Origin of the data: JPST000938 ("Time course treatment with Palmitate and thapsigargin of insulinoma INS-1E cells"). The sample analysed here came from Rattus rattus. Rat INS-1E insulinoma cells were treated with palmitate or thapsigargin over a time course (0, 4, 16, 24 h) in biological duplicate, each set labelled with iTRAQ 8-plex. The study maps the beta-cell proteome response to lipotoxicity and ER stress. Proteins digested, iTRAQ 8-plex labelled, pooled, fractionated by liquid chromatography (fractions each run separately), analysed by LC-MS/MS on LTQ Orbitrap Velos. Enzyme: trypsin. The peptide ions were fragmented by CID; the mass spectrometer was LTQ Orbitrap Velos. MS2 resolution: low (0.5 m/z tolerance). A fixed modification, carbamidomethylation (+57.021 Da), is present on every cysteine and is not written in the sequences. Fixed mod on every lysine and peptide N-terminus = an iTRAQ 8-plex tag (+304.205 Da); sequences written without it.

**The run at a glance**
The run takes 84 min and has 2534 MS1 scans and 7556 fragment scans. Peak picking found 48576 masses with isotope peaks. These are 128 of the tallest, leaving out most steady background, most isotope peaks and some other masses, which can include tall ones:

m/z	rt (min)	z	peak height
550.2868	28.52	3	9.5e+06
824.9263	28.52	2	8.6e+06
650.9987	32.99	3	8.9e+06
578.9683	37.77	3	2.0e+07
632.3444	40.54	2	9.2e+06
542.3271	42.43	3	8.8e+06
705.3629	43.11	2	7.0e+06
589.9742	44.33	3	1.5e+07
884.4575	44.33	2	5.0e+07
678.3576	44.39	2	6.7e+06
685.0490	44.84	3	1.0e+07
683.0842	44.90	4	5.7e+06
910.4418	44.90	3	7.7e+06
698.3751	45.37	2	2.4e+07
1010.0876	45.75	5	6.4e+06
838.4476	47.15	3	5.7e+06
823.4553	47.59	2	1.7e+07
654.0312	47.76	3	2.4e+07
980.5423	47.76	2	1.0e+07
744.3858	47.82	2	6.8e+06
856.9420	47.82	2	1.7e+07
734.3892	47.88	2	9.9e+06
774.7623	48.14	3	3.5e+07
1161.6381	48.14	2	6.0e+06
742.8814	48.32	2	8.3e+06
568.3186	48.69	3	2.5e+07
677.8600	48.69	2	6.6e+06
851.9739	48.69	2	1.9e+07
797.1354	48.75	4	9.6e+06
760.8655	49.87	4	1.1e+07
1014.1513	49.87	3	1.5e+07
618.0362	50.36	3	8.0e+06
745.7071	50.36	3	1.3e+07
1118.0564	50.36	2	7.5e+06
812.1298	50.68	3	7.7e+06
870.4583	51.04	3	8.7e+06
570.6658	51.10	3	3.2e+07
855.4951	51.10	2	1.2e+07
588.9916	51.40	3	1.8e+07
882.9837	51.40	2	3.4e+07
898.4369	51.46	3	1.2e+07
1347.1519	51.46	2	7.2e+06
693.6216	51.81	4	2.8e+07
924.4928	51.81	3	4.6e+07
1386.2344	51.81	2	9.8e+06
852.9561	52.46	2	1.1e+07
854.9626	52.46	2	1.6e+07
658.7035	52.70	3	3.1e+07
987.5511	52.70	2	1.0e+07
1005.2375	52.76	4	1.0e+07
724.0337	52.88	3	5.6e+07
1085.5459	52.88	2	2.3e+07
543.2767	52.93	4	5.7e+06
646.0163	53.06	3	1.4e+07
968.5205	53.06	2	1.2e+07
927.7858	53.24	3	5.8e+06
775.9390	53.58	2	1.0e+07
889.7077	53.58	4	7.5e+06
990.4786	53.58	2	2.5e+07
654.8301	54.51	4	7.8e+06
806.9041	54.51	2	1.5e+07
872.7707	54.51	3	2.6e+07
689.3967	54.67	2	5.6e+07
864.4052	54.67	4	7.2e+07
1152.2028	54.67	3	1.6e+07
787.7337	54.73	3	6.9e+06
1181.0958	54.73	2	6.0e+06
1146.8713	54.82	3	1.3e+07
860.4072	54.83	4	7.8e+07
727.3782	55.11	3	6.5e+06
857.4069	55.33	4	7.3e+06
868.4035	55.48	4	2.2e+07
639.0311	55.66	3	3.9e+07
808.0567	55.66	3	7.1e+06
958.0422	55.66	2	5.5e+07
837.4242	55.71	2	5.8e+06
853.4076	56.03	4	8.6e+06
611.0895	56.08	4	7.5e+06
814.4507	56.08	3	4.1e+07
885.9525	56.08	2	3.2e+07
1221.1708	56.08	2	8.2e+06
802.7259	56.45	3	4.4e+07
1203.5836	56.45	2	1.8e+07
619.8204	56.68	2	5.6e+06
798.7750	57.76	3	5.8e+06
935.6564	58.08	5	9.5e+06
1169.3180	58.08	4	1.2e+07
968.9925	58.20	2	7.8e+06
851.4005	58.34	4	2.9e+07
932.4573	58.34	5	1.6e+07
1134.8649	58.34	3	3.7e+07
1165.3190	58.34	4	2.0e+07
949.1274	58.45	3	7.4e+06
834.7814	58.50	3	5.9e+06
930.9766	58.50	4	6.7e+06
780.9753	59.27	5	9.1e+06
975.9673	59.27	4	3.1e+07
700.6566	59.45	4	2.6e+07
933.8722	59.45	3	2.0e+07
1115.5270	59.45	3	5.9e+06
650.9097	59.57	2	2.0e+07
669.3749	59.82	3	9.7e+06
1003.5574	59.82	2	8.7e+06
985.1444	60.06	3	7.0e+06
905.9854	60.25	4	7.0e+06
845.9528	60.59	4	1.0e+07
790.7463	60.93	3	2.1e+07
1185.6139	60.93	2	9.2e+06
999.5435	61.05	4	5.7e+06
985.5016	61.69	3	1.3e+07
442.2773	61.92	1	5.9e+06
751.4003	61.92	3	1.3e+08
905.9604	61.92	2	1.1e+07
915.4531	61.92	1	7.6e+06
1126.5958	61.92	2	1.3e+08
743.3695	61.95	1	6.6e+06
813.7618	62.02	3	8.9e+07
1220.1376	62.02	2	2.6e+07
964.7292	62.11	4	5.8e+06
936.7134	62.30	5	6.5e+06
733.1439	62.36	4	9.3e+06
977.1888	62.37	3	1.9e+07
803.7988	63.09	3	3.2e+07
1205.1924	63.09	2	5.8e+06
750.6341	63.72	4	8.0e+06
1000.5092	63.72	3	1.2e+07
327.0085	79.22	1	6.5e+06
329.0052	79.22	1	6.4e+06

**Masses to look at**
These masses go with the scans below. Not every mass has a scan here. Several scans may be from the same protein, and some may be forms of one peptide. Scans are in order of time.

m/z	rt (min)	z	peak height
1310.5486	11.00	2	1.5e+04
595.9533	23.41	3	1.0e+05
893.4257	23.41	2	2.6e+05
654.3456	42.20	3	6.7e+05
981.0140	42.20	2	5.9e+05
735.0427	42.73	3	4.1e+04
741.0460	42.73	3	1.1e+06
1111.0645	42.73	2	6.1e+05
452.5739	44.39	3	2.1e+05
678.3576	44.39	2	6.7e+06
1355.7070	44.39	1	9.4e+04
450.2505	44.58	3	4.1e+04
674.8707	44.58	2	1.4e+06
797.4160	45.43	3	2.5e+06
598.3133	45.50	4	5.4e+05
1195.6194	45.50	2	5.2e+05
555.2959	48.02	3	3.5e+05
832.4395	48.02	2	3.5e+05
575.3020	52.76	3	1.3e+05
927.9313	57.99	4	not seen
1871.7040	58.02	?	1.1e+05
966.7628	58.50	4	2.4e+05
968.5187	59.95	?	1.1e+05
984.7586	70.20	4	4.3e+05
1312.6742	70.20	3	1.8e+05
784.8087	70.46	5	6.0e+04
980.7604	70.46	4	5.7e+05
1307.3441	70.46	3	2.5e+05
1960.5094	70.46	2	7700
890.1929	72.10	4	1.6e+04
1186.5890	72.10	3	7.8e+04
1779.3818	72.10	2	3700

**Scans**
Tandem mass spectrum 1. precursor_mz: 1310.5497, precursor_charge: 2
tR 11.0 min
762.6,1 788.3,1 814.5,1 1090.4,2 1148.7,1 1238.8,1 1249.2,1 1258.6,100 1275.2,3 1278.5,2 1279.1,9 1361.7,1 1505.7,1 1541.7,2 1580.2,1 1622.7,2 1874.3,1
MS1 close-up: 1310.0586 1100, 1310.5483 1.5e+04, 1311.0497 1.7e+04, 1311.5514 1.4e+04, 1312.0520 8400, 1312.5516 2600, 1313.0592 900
Fragment annotation: none
Possible identities: unassigned

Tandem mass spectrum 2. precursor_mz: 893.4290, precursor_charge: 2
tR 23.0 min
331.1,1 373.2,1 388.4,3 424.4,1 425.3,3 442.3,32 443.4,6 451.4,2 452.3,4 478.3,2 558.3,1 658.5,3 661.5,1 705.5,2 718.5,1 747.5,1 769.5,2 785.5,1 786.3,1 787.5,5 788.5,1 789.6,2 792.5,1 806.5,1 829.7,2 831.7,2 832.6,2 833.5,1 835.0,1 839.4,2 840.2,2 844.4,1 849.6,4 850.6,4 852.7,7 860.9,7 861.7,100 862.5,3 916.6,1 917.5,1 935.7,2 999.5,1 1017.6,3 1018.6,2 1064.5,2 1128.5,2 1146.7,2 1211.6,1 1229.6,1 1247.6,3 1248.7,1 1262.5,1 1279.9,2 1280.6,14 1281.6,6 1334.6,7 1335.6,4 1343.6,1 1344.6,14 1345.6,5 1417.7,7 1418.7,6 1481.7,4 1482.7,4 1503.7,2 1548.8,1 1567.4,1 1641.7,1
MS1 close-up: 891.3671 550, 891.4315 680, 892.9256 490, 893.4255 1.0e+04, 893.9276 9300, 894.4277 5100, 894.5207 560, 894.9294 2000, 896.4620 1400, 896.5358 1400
Fragment annotation:
y4: 442.3
y6: 658.5
y7: 787.5
y9: 1017.6
y11: 1247.6
y12: 1334.6
b1: 452.3
b9: 1344.6
y4-NH3: 425.3
b11-NH3: 1481.7
y4 M+1: 443.4
y7 M+1: 788.5
y9 M+1: 1018.6
y11 M+1: 1248.7
y12 M+1: 1335.6
b9 M+1: 1345.6
b11-NH3 M+1: 1482.7
Possible identities:
  M[Oxidation]STETEETDGPLR	0.99
Source protein: Ubiquitin carboxyl-terminal hydrolase 15 (Usp15, Q9R085, Rattus norvegicus)

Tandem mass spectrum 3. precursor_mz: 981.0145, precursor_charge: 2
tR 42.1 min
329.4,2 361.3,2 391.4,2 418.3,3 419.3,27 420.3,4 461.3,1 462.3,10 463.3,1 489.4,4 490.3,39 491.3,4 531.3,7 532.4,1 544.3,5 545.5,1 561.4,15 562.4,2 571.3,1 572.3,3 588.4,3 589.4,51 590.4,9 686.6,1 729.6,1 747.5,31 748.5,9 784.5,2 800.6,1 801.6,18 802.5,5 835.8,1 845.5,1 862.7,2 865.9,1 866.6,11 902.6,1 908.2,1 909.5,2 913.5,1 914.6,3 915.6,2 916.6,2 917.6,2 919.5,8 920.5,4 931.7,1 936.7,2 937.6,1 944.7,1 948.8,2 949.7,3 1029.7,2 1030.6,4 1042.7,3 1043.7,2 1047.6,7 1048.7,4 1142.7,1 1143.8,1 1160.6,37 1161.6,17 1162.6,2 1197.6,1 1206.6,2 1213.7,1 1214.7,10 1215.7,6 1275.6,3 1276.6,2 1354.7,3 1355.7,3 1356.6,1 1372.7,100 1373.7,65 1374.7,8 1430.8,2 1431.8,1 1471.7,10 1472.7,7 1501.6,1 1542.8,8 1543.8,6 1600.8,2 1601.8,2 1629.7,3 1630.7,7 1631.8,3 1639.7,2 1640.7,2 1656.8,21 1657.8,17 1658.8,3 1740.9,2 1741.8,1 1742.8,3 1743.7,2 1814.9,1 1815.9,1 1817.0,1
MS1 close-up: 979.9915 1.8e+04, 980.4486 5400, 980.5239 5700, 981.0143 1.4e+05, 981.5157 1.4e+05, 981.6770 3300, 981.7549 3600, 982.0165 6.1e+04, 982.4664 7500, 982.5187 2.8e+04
Fragment annotation:
y3: 361.3
y5: 531.3
y7: 747.5
y9: 919.5
y10: 1047.6
y11: 1160.6
y12: 1275.6
y13: 1372.7
y14: 1471.7
y15: 1542.8
b1: 419.3
b2: 490.3
b3: 589.4
b5: 801.6
b6: 914.6
b7: 1042.7
b9: 1214.7
b11: 1430.8
y10-NH3: 1030.6
y13-H2O: 1354.7
y13-NH3: 1355.7
b3-NH3: 572.3
b5-NH3: 784.5
a2: 462.3
a3: 561.4
b1 M+1: 420.3
b2 M+1: 491.3
y5 M+1: 532.4
b3 M+1: 590.4
y7 M+1: 748.5
b5 M+1: 802.5
b6 M+1: 915.6
y9 M+1: 920.5
b7 M+1: 1043.7
y10 M+1: 1048.7
y11 M+1: 1161.6
b9 M+1: 1215.7
y12 M+1: 1276.6
y13-NH3 M+1: 1356.6
y13 M+1: 1373.7
b11 M+1: 1431.8
y14 M+1: 1472.7
y15 M+1: 1543.8
Possible identities:
  NAVPDIQGDSEAVSVR	0.99
Source protein: cAMP-dependent protein kinase inhibitor gamma (Pkig, F7F4X2, Rattus norvegicus)

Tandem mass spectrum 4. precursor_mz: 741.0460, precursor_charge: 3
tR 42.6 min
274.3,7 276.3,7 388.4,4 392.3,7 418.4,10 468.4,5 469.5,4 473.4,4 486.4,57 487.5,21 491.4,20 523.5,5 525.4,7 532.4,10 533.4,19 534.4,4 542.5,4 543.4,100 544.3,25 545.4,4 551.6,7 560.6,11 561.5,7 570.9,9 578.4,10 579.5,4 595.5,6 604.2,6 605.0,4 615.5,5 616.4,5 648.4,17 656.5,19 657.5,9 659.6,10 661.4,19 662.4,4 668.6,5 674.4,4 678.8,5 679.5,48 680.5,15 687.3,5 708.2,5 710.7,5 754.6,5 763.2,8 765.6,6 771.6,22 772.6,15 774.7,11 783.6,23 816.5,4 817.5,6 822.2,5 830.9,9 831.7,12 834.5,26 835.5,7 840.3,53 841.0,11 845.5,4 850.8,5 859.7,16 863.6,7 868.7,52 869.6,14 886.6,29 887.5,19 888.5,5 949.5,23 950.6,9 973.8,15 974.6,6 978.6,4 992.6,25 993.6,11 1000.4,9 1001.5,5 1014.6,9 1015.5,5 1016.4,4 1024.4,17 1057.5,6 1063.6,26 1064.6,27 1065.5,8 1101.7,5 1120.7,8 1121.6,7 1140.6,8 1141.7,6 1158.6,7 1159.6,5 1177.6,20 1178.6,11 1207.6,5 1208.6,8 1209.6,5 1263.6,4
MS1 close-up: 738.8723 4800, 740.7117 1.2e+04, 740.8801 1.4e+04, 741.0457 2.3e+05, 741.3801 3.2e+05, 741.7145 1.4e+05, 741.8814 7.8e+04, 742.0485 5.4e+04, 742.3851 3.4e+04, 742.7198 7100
Fragment annotation:
y2: 276.3
y4: 486.4
y5: 543.4
y6: 656.5
y7: 771.6
y8: 886.6
y9: 1014.6
y10: 1101.7
y11: 1158.6
y12++: 615.5
b1: 392.3
b2: 491.4
b3: 578.4
b4: 679.5
b6: 863.6
b7: 992.6
b8: 1063.6
b9: 1120.7
b10: 1207.6
b13++: 783.6
b14++: 840.3
b15++: 868.7
b17++: 973.8
b18++: 1024.4
y4-H2O: 468.4
y5-H2O: 525.4
y11-H2O: 1140.6
y11-H2O++: 570.9
b2-H2O: 473.4
b4-H2O: 661.4
b11-H2O++: 659.6
b15-H2O++: 859.7
y4 M+1: 487.5
y5 M+1: 544.3
b3 M+1: 579.5
y6 M+1: 657.5
b4-H2O M+1: 662.4
b4 M+1: 680.5
y8 M+1: 887.5
b7 M+1: 993.6
y9 M+1: 1015.5
b9 M+1: 1121.6
y11-H2O M+1: 1141.7
y11 M+1: 1159.6
Possible identities:
  SVSTPSEAGSQDDLGPLTR	0.99
Source protein: Cytoplasmic dynein 1 intermediate chain 1 (Dync1i1, Q63100, Rattus norvegicus)

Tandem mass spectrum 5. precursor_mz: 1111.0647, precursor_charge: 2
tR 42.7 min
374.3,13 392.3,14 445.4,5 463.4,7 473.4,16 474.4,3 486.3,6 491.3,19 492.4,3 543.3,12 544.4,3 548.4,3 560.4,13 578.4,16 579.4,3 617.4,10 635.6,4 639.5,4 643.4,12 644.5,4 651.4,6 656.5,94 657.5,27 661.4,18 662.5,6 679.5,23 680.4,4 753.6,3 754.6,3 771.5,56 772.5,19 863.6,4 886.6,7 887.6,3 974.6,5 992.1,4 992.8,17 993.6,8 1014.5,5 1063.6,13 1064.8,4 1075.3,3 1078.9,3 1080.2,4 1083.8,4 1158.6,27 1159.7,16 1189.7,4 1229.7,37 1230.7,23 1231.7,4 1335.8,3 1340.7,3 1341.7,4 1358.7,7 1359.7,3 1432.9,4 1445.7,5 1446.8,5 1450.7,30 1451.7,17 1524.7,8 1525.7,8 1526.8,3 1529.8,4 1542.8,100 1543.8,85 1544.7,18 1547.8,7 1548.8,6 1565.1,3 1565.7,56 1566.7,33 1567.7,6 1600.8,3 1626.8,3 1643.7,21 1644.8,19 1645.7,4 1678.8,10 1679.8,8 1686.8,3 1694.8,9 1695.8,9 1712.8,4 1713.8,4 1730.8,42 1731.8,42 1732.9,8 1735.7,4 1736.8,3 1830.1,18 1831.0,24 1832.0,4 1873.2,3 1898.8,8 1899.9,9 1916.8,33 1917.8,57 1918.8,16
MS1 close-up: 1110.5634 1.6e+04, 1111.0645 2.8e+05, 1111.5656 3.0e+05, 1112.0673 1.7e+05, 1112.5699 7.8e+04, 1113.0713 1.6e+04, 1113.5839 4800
The same neutral mass as scan 4, in a different charge state and at about the same time. Recurring here: scan 4's b8, y4, y5, y6, y7, y8, y9 and y11.
Fragment annotation:
y4: 486.3
y5: 543.3
y6: 656.5
y7: 771.5
y8: 886.6
y9: 1014.5
y11: 1158.6
y12: 1229.7
y13: 1358.7
y14: 1445.7
y15: 1542.8
y16: 1643.7
y17: 1730.8
y18: 1830.1
b1: 392.3
b2: 491.3
b3: 578.4
b4: 679.5
b6: 863.6
b8: 1063.6
b11: 1335.8
b12: 1450.7
b13: 1565.7
b14: 1678.8
b15: 1735.7
y6-NH3: 639.5
y13-H2O: 1340.7
y13-NH3: 1341.7
y15-H2O: 1524.7
y15-NH3: 1525.7
y16-NH3: 1626.8
y17-H2O: 1712.8
b2-H2O: 473.4
b3-H2O: 560.4
b4-H2O: 661.4
b7-H2O: 974.6
b10-H2O: 1189.7
b13-H2O: 1547.8
a2: 463.4
a4: 651.4
b2-H2O M+1: 474.4
b2 M+1: 492.4
y5 M+1: 544.4
b3 M+1: 579.4
y6 M+1: 657.5
b4 M+1: 680.4
y7 M+1: 772.5
y8 M+1: 887.6
b8 M+1: 1064.8
y11 M+1: 1159.7
y12 M+1: 1230.7
y13 M+1: 1359.7
y14 M+1: 1446.8
b12 M+1: 1451.7
y15-NH3 M+1: 1526.8
y15 M+1: 1543.8
b13 M+1: 1566.7
y16 M+1: 1644.8
b14 M+1: 1679.8
y17 M+1: 1731.8
b15 M+1: 1736.8
y18 M+1: 1831.0
Possible identities:
  SVSTPSEAGSQDDLGPLTR	0.99
Source protein: Cytoplasmic dynein 1 intermediate chain 1 (Dync1i1, Q63100, Rattus norvegicus)

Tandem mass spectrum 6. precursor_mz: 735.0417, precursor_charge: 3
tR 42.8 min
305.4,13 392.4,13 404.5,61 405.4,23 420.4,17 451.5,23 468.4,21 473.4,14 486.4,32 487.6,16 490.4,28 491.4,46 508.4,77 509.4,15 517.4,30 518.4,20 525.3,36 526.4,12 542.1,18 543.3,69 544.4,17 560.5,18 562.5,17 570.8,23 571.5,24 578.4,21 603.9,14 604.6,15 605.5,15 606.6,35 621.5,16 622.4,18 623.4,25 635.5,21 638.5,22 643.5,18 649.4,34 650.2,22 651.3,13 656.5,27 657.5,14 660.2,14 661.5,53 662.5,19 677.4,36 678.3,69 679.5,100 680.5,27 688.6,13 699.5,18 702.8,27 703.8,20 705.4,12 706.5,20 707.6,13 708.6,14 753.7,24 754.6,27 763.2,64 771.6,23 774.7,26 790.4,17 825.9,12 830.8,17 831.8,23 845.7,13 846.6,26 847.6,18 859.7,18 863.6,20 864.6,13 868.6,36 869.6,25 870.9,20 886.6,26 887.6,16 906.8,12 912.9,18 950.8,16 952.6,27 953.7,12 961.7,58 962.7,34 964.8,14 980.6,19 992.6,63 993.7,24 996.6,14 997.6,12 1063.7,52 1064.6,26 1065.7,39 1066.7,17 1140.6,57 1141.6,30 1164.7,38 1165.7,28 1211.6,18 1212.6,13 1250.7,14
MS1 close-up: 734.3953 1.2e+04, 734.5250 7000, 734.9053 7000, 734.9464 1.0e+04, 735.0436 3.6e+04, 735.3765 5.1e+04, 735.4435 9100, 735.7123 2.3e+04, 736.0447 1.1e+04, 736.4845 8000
Fragment annotation: none
Possible identities: no peptide assigned

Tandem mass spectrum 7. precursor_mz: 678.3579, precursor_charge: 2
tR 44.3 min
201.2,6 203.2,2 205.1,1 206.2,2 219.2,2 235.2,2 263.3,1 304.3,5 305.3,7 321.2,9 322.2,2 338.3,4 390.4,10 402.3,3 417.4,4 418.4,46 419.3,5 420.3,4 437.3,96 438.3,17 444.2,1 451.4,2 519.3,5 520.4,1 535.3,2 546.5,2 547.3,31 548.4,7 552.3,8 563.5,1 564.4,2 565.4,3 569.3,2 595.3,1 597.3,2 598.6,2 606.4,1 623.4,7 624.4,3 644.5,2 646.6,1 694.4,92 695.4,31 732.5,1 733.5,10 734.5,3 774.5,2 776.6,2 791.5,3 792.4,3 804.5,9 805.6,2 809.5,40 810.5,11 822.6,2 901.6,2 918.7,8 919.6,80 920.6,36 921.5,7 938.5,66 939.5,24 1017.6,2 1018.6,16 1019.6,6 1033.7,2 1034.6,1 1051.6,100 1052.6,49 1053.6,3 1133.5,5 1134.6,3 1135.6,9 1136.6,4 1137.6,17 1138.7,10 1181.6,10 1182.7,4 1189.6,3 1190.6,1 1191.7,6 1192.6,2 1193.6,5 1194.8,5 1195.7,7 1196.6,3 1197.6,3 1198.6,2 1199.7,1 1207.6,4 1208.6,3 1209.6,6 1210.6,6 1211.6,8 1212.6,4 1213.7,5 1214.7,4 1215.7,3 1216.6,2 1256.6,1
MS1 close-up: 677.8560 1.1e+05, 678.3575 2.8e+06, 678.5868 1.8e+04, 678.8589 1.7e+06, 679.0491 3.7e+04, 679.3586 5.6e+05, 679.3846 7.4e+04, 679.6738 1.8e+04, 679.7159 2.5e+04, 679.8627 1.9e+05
Fragment annotation:
y2: 338.3
y3: 437.3
y4: 552.3
y5: 623.4
y6: 694.4
y7: 809.5
y8: 938.5
b1: 418.4
b2: 547.3
b4: 733.5
b5: 804.5
b6: 919.6
b7: 1018.6
b8: 1181.6
y2-NH3: 321.2
y4-NH3: 535.3
y7-H2O: 791.5
b6-H2O: 901.6
a1: 390.4
y3 M+1: 438.3
b2 M+1: 548.4
y5 M+1: 624.4
y6 M+1: 695.4
b4 M+1: 734.5
b5 M+1: 805.6
y7 M+1: 810.5
b6 M+1: 920.6
y8 M+1: 939.5
b7 M+1: 1019.6
b8 M+1: 1182.7
Possible identities:
  LEDAADVYR	0.99
Source protein: N(alpha)-acetyltransferase 15, NatA auxiliary subunit (Naa15, D3ZD89, Rattus norvegicus)

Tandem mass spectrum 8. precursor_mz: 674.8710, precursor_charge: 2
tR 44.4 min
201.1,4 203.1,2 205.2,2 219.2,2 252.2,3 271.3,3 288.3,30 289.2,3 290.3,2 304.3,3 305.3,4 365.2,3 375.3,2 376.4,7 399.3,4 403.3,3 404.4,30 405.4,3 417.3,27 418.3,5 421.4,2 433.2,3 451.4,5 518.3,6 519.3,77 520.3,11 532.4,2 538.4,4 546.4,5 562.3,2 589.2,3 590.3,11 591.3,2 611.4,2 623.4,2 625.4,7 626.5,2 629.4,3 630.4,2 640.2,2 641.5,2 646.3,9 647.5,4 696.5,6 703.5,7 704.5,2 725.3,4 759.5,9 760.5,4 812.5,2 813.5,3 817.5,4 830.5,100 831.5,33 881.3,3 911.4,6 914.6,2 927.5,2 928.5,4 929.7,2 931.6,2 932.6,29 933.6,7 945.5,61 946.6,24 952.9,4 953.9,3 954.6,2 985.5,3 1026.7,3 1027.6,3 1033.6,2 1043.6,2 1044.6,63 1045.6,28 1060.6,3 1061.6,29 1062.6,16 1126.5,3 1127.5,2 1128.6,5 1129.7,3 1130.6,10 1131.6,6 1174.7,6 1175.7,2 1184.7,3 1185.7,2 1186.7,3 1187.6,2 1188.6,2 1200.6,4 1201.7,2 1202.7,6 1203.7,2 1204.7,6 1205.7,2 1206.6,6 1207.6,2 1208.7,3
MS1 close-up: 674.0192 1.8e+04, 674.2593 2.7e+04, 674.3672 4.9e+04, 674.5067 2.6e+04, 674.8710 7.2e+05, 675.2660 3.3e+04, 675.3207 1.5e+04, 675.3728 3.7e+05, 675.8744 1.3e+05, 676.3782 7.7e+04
Fragment annotation:
y2: 288.3
y3: 417.3
y4: 532.4
y5: 646.3
y6: 759.5
y7: 830.5
y8: 945.5
b1: 404.4
b2: 519.3
b3: 590.3
b4: 703.5
b5: 817.5
b6: 932.6
b7: 1061.6
b8: 1174.7
y2-NH3: 271.3
y3-H2O: 399.3
y5-NH3: 629.4
y7-NH3: 813.5
y8-H2O: 927.5
y8-NH3: 928.5
b6-H2O: 914.6
b7-H2O: 1043.6
b7-NH3: 1044.6
a1: 376.4
a7: 1033.6
b1 M+1: 405.4
y3 M+1: 418.3
b2 M+1: 520.3
b3 M+1: 591.3
y5 M+1: 647.5
b4 M+1: 704.5
y6 M+1: 760.5
y7 M+1: 831.5
y8-NH3 M+1: 929.7
b6 M+1: 933.6
y8 M+1: 946.6
b7-NH3 M+1: 1045.6
b7 M+1: 1062.6
b8 M+1: 1175.7
Possible identities:
  VDALNDEIR	0.99
Source protein: Structural maintenance of chromosomes protein 3 (Smc3, P97690, Rattus norvegicus)

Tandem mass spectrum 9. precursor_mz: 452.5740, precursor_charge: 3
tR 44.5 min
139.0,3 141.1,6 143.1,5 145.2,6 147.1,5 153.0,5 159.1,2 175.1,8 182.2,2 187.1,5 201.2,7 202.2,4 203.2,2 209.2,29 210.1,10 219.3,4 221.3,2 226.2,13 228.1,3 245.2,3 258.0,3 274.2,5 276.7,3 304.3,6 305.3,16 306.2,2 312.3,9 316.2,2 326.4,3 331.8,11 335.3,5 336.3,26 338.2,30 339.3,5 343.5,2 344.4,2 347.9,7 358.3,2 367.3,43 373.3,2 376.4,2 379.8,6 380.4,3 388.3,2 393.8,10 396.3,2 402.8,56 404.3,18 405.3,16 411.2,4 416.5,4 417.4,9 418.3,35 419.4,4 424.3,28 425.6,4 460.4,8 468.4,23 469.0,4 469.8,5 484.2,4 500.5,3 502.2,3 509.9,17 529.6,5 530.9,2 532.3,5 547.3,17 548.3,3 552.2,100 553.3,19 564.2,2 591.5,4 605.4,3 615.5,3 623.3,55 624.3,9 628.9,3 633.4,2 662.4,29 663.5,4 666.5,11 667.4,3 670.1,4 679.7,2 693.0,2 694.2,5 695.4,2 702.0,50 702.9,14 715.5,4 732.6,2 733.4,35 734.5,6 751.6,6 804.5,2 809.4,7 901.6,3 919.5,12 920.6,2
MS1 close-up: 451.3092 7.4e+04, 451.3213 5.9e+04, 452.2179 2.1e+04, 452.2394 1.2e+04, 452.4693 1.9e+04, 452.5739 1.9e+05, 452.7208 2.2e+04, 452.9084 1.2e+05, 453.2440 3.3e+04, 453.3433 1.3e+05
Same neutral mass as scan 7, at another charge and at about the same time. Recurring here: scan 7's b2, b4, b5, b6, y2, y4, y5 and y7.
Fragment annotation:
y1: 175.1
y2: 338.2
y4: 552.2
y4++: 276.7
y5: 623.3
y5++: 312.3
y7: 809.4
b1: 418.3
b2: 547.3
b3: 662.4
b3++: 331.8
b4: 733.4
b4++: 367.3
b5: 804.5
b5++: 402.8
b6: 919.5
b6++: 460.4
b7++: 509.9
b5-H2O++: 393.8
b1 M+1: 419.4
b2 M+1: 548.3
y4 M+1: 553.3
y5 M+1: 624.3
b3 M+1: 663.5
b4 M+1: 734.5
b6 M+1: 920.6
Possible identities:
  LEDAADVYR	0.99
Source protein: N(alpha)-acetyltransferase 15, NatA auxiliary subunit (Naa15, D3ZD89, Rattus norvegicus)

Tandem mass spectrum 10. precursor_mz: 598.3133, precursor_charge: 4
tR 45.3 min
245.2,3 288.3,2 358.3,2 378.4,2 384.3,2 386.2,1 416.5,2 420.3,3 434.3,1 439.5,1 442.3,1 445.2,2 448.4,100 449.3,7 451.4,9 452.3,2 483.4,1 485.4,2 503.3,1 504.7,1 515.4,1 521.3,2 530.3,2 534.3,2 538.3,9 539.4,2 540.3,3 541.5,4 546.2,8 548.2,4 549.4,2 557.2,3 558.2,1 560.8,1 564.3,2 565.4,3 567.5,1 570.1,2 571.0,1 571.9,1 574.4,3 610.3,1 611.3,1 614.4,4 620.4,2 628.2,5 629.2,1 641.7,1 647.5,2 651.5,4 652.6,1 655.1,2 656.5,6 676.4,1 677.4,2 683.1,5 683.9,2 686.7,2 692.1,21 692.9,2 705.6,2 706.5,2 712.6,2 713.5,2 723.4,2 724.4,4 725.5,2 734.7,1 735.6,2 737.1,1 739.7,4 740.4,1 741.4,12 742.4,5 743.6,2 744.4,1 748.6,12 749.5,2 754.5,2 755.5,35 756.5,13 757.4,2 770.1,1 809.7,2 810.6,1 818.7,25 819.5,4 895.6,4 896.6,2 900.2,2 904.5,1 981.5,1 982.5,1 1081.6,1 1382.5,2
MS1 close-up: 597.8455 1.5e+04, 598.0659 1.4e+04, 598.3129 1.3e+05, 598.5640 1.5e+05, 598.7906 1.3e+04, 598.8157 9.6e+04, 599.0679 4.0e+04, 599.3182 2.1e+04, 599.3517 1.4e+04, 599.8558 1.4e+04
Fragment annotation:
y1: 451.4
y2: 538.3
y3: 651.5
y5: 895.6
y5++: 448.4
y7++: 540.3
y10++: 705.6
y12++: 818.7
b1: 420.3
b4: 755.5
b9++: 656.5
b10++: 692.1
b11++: 748.6
b3-H2O: 574.4
a3: 564.3
y1 M+1: 452.3
y2 M+1: 539.4
y3 M+1: 652.6
b4 M+1: 756.5
y5 M+1: 896.6
Possible identities:
  DTAYPETNDAIPM[Oxidation]ISK	0.99
Source protein: Structural maintenance of chromosomes protein 3 (Smc3, P97690, Rattus norvegicus)

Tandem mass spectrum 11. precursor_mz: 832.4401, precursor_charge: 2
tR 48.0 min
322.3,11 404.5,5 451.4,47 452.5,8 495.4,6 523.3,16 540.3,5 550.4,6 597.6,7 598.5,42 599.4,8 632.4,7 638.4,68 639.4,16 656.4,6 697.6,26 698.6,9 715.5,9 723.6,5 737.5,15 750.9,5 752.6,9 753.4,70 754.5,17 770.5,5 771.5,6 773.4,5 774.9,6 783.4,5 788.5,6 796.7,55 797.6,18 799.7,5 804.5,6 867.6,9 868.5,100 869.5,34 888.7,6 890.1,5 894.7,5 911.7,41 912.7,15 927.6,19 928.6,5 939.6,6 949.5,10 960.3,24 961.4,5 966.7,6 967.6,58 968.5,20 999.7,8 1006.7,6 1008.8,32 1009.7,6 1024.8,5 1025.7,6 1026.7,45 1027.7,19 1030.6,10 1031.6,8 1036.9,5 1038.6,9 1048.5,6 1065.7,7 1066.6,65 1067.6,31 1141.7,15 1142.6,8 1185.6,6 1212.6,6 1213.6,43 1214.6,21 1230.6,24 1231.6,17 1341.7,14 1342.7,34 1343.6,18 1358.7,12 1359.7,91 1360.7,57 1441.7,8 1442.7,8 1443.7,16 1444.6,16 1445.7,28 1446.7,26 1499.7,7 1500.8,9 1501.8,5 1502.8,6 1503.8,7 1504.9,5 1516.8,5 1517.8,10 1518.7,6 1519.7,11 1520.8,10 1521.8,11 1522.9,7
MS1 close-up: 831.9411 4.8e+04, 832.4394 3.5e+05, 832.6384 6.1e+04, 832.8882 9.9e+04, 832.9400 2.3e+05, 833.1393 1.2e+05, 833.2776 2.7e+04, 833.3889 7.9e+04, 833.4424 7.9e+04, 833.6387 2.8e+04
Fragment annotation:
y1: 451.4
y2: 598.5
y3: 697.6
y4: 796.7
y5: 911.7
y6: 1026.7
y7: 1141.7
b1: 523.3
b2: 638.4
b3: 753.4
b4: 868.5
b5: 967.6
b6: 1066.6
b7: 1213.6
y5-NH3: 894.7
b5-H2O: 949.5
b6-H2O: 1048.5
a1: 495.4
a5: 939.6
a6: 1038.6
a7: 1185.6
y1 M+1: 452.5
y2 M+1: 599.4
b2 M+1: 639.4
y3 M+1: 698.6
b3 M+1: 754.5
y4 M+1: 797.6
b4 M+1: 869.5
y5 M+1: 912.7
b5 M+1: 968.5
y6 M+1: 1027.7
b6 M+1: 1067.6
y7 M+1: 1142.6
b7 M+1: 1214.6
Possible identities:
  W[Dioxidation]DDDVVFK	0.90
Source protein: Spliceosome-associated protein CWC15 homolog (Cwc15, Q5BJP2, Rattus norvegicus)

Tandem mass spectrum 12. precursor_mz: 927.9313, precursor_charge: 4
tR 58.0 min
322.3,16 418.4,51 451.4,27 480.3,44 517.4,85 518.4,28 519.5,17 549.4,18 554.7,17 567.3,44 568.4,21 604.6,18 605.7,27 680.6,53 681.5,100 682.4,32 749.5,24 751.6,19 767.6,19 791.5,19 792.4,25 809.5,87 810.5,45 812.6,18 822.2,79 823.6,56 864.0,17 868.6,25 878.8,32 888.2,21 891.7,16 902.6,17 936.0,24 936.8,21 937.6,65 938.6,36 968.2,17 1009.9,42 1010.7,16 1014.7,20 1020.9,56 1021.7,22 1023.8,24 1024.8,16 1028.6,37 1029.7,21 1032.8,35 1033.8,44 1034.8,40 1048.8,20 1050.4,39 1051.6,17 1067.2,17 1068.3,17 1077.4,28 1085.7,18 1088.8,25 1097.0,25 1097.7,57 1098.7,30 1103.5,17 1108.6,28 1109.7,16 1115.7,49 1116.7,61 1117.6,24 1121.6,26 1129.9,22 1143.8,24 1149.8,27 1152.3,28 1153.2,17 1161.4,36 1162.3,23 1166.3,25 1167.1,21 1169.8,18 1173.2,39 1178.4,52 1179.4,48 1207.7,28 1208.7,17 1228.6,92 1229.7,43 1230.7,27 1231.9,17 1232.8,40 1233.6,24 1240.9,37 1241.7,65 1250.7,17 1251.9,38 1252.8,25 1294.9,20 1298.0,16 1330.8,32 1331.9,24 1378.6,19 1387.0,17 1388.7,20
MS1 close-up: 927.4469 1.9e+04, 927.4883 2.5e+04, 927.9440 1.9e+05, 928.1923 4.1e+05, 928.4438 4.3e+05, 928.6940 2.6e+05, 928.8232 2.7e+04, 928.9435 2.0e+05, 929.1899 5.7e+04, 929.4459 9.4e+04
Fragment annotation:
y2: 322.3
y4: 480.3
y5: 567.3
y6: 681.5
y7: 809.5
y8: 937.6
y9: 1050.4
y10: 1121.6
y11: 1250.7
y12: 1378.6
y17++: 968.2
y18++: 1032.8
y19++: 1097.0
y20++: 1161.4
y22++: 1298.0
b1: 418.4
b2: 517.4
b3: 680.6
b4: 767.6
b5: 868.6
b6: 1028.6
b7: 1115.7
b8: 1228.6
b9: 1388.7
b14++: 1009.9
b15++: 1067.2
b16++: 1116.7
b17++: 1166.3
b19++: 1294.9
b21++: 1387.0
y7-H2O: 791.5
y7-NH3: 792.4
b4-H2O: 749.5
b2 M+1: 518.4
y5 M+1: 568.4
y6 M+1: 682.4
y7 M+1: 810.5
y8 M+1: 938.6
b6 M+1: 1029.7
b8 M+1: 1229.7
Possible identities:
  LVYSTCSLCQEENEDVVQEALQQNSGTFR	0.90
Source protein: 28S rRNA (cytosine-C(5))-methyltransferase (Nsun5, A6J0D2, Rattus norvegicus)

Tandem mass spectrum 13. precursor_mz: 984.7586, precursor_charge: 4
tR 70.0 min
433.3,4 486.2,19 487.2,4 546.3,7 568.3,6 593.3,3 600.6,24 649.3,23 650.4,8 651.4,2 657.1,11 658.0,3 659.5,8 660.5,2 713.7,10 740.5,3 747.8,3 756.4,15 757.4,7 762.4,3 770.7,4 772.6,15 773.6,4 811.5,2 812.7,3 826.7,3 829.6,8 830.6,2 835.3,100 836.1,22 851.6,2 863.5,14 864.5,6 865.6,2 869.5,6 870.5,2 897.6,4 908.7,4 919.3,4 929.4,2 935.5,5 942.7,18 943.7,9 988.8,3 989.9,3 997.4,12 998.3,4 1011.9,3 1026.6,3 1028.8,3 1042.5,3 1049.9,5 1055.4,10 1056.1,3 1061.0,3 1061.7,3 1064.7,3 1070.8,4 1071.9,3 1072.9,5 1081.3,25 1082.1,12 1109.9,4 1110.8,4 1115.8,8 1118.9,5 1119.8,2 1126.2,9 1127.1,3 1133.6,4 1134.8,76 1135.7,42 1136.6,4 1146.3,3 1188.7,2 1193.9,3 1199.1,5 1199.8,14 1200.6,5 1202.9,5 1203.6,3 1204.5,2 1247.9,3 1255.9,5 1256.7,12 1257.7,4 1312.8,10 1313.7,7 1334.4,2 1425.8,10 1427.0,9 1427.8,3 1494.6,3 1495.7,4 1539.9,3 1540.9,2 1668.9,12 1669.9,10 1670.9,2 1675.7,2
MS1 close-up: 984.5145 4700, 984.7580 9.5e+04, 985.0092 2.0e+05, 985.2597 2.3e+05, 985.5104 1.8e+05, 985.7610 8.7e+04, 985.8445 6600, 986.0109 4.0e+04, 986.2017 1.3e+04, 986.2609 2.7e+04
Fragment annotation: none
Possible identities: unidentified

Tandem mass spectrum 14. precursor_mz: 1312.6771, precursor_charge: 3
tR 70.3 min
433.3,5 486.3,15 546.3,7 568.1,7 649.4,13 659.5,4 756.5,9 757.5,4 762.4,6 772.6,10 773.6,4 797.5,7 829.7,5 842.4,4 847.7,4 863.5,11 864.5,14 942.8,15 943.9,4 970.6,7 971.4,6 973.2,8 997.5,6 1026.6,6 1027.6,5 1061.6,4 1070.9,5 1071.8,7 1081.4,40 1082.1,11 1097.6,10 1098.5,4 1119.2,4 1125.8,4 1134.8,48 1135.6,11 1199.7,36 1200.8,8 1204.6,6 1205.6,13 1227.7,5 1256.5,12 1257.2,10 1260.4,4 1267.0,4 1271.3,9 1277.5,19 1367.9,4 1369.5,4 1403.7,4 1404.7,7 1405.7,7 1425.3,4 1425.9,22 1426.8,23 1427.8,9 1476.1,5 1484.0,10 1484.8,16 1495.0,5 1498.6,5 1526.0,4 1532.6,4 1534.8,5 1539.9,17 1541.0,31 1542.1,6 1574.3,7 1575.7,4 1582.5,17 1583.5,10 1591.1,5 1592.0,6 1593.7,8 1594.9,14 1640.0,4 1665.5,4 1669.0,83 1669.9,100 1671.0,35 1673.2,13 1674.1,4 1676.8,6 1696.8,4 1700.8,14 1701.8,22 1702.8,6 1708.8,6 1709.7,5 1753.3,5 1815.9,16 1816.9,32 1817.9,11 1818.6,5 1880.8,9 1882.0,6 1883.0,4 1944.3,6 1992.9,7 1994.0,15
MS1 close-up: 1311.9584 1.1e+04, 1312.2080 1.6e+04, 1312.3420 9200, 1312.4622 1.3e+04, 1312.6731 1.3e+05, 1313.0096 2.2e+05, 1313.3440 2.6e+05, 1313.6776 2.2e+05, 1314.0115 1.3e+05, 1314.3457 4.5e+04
Fragment annotation: none
Possible identities: no confident match

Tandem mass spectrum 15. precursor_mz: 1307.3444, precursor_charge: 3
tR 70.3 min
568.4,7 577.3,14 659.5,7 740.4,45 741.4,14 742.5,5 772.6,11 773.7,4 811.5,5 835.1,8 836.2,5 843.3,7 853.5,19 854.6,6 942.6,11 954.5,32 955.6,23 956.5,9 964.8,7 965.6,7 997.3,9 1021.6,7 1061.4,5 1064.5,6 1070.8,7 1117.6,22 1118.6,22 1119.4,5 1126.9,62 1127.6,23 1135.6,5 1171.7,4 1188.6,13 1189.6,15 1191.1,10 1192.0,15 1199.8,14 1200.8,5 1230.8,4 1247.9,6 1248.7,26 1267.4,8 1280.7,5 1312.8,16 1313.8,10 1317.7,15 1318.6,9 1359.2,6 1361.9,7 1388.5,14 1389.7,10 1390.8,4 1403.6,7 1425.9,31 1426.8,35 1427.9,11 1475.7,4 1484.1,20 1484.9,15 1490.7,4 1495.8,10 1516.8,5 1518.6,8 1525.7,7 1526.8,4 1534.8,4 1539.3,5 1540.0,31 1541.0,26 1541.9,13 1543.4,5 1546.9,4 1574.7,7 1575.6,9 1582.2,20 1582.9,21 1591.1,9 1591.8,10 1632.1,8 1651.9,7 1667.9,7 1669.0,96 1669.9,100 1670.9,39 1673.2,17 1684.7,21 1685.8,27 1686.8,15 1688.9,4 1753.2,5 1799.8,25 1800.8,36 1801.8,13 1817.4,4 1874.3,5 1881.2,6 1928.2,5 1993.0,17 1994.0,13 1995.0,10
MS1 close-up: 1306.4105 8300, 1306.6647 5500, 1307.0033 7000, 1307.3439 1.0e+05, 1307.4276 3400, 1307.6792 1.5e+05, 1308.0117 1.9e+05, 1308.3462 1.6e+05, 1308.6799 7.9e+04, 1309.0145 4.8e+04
Fragment annotation:
y4: 577.3
y5: 740.4
y6: 853.5
y7: 954.5
y8: 1117.6
y9: 1188.6
y10: 1317.7
y11: 1388.5
y12: 1516.8
y14: 1684.7
y15: 1799.8
y19++: 1126.9
y20++: 1191.1
y27++: 1574.7
b3: 659.5
b4: 772.6
b6: 942.6
b7: 1070.8
b8: 1199.8
b9: 1312.8
b11: 1540.0
b12: 1669.0
b15: 1993.0
b15++: 997.3
b16++: 1061.4
b24++: 1484.1
b26++: 1591.1
b5-H2O: 811.5
b12-NH3: 1651.9
b10 or y24++: 1425.9
y5 M+1: 741.4
b4 M+1: 773.7
y6 M+1: 854.6
y7 M+1: 955.6
b8 M+1: 1200.8
b9 M+1: 1313.8
y10 M+1: 1318.6
y11 M+1: 1389.7
b11 M+1: 1541.0
b12 M+1: 1669.9
y14 M+1: 1685.8
b15 M+1: 1994.0
Possible identities:
  QILLGIQELLNEPNIQDPAQAEAYTIYCQNR	0.99
Source protein: SUMO-conjugating enzyme UBC9 (Ube2i, P63281, Rattus norvegicus)

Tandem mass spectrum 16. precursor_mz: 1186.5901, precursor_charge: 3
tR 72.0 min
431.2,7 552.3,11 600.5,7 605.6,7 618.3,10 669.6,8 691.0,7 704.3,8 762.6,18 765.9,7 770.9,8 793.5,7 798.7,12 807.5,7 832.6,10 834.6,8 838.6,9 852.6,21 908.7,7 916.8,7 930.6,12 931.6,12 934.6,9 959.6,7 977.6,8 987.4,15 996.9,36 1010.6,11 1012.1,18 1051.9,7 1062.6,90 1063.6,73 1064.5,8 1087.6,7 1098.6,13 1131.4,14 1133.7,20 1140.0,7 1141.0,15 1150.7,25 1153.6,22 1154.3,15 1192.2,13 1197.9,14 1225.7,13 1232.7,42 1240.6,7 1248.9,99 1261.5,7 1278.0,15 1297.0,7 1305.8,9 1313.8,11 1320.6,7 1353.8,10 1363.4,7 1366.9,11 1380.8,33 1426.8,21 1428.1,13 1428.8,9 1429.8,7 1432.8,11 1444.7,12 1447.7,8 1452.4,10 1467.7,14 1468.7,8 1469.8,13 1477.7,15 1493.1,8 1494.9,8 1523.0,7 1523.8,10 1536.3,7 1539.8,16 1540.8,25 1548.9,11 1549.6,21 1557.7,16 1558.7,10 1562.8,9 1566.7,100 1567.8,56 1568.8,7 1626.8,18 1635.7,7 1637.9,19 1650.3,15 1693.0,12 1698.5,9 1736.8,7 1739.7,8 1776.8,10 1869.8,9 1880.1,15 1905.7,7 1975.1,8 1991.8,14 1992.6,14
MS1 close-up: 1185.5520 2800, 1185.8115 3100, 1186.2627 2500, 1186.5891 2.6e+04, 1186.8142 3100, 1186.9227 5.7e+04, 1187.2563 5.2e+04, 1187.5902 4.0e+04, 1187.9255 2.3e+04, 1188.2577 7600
Fragment annotation:
y5: 618.3
y7: 852.6
y9: 1062.6
y11: 1232.7
y13: 1539.8
y17++: 996.9
b5: 762.6
b7: 934.6
b11: 1467.7
b12: 1566.7
b13++: 832.6
b14: 1776.8
b19++: 1192.2
b20++: 1248.9
b22++: 1353.8
y5-H2O: 600.5
y17-NH3: 1975.1
b12-H2O: 1548.9
b11 M+1: 1468.7
b12 M+1: 1567.8
Possible identities:
  QNSGATAEADW[Dioxidation]VPLELCFGIPLFSSELNR	0.85
Source protein: Fam91a1 protein (Fam91a1, B2RYP3, Rattus norvegicus)

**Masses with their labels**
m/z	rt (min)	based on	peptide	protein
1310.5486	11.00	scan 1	not assigned	-
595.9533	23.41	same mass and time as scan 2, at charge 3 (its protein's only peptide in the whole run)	M[Oxidation]STETEETDGPLR	Usp15 (rests on one peptide)
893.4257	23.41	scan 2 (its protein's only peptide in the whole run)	M[Oxidation]STETEETDGPLR	Usp15 (rests on one peptide)
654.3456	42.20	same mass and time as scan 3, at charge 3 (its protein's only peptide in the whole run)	NAVPDIQGDSEAVSVR	Pkig (rests on one peptide)
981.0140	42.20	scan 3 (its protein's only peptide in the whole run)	NAVPDIQGDSEAVSVR	Pkig (rests on one peptide)
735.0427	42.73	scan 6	not assigned	-
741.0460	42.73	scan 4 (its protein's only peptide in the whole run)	SVSTPSEAGSQDDLGPLTR	Dync1i1 (rests on one peptide)
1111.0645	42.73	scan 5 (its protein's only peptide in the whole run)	SVSTPSEAGSQDDLGPLTR	Dync1i1 (rests on one peptide)
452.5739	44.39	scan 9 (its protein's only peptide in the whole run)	LEDAADVYR	Naa15 (rests on one peptide)
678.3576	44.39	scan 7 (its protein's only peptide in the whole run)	LEDAADVYR	Naa15 (rests on one peptide)
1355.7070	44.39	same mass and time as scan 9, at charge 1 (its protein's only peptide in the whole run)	LEDAADVYR	Naa15 (rests on one peptide)
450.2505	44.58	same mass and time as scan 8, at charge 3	VDALNDEIR	Smc3
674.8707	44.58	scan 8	VDALNDEIR	Smc3
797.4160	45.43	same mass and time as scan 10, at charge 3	DTAYPETNDAIPM[Oxidation]ISK	Smc3
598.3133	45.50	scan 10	DTAYPETNDAIPM[Oxidation]ISK	Smc3
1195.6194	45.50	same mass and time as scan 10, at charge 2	DTAYPETNDAIPM[Oxidation]ISK	Smc3
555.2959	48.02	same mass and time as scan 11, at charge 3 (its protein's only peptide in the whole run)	W[Dioxidation]DDDVVFK	Cwc15 (rests on one peptide)
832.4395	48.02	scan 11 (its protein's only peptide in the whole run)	W[Dioxidation]DDDVVFK	Cwc15 (rests on one peptide)
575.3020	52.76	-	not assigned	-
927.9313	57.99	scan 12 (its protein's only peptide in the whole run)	LVYSTCSLCQEENEDVVQEALQQNSGTFR	Nsun5 (rests on one peptide)
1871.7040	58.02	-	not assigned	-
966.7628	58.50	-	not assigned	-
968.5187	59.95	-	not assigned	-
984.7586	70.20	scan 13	not assigned	-
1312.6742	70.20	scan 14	not assigned	-
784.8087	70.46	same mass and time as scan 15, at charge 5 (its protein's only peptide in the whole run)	QILLGIQELLNEPNIQDPAQAEAYTIYCQNR	Ube2i (rests on one peptide)
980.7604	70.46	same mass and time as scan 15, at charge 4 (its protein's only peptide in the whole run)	QILLGIQELLNEPNIQDPAQAEAYTIYCQNR	Ube2i (rests on one peptide)
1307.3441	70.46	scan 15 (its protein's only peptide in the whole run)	QILLGIQELLNEPNIQDPAQAEAYTIYCQNR	Ube2i (rests on one peptide)
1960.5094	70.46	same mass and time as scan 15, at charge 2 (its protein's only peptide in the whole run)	QILLGIQELLNEPNIQDPAQAEAYTIYCQNR	Ube2i (rests on one peptide)
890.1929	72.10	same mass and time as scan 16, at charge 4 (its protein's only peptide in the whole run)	QNSGATAEADW[Dioxidation]VPLELCFGIPLFSSELNR	Fam91a1 (rests on one peptide)
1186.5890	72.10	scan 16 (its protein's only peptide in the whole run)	QNSGATAEADW[Dioxidation]VPLELCFGIPLFSSELNR	Fam91a1 (rests on one peptide)
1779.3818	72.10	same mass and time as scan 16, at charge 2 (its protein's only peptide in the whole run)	QNSGATAEADW[Dioxidation]VPLELCFGIPLFSSELNR	Fam91a1 (rests on one peptide)

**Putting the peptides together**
- Scans 8 and 10: 2 peptides of Structural maintenance of chromosomes protein 3 (Smc3, P97690, Rattus norvegicus). These scans cover residues 597-612 and 797-805 of its 1191 residues.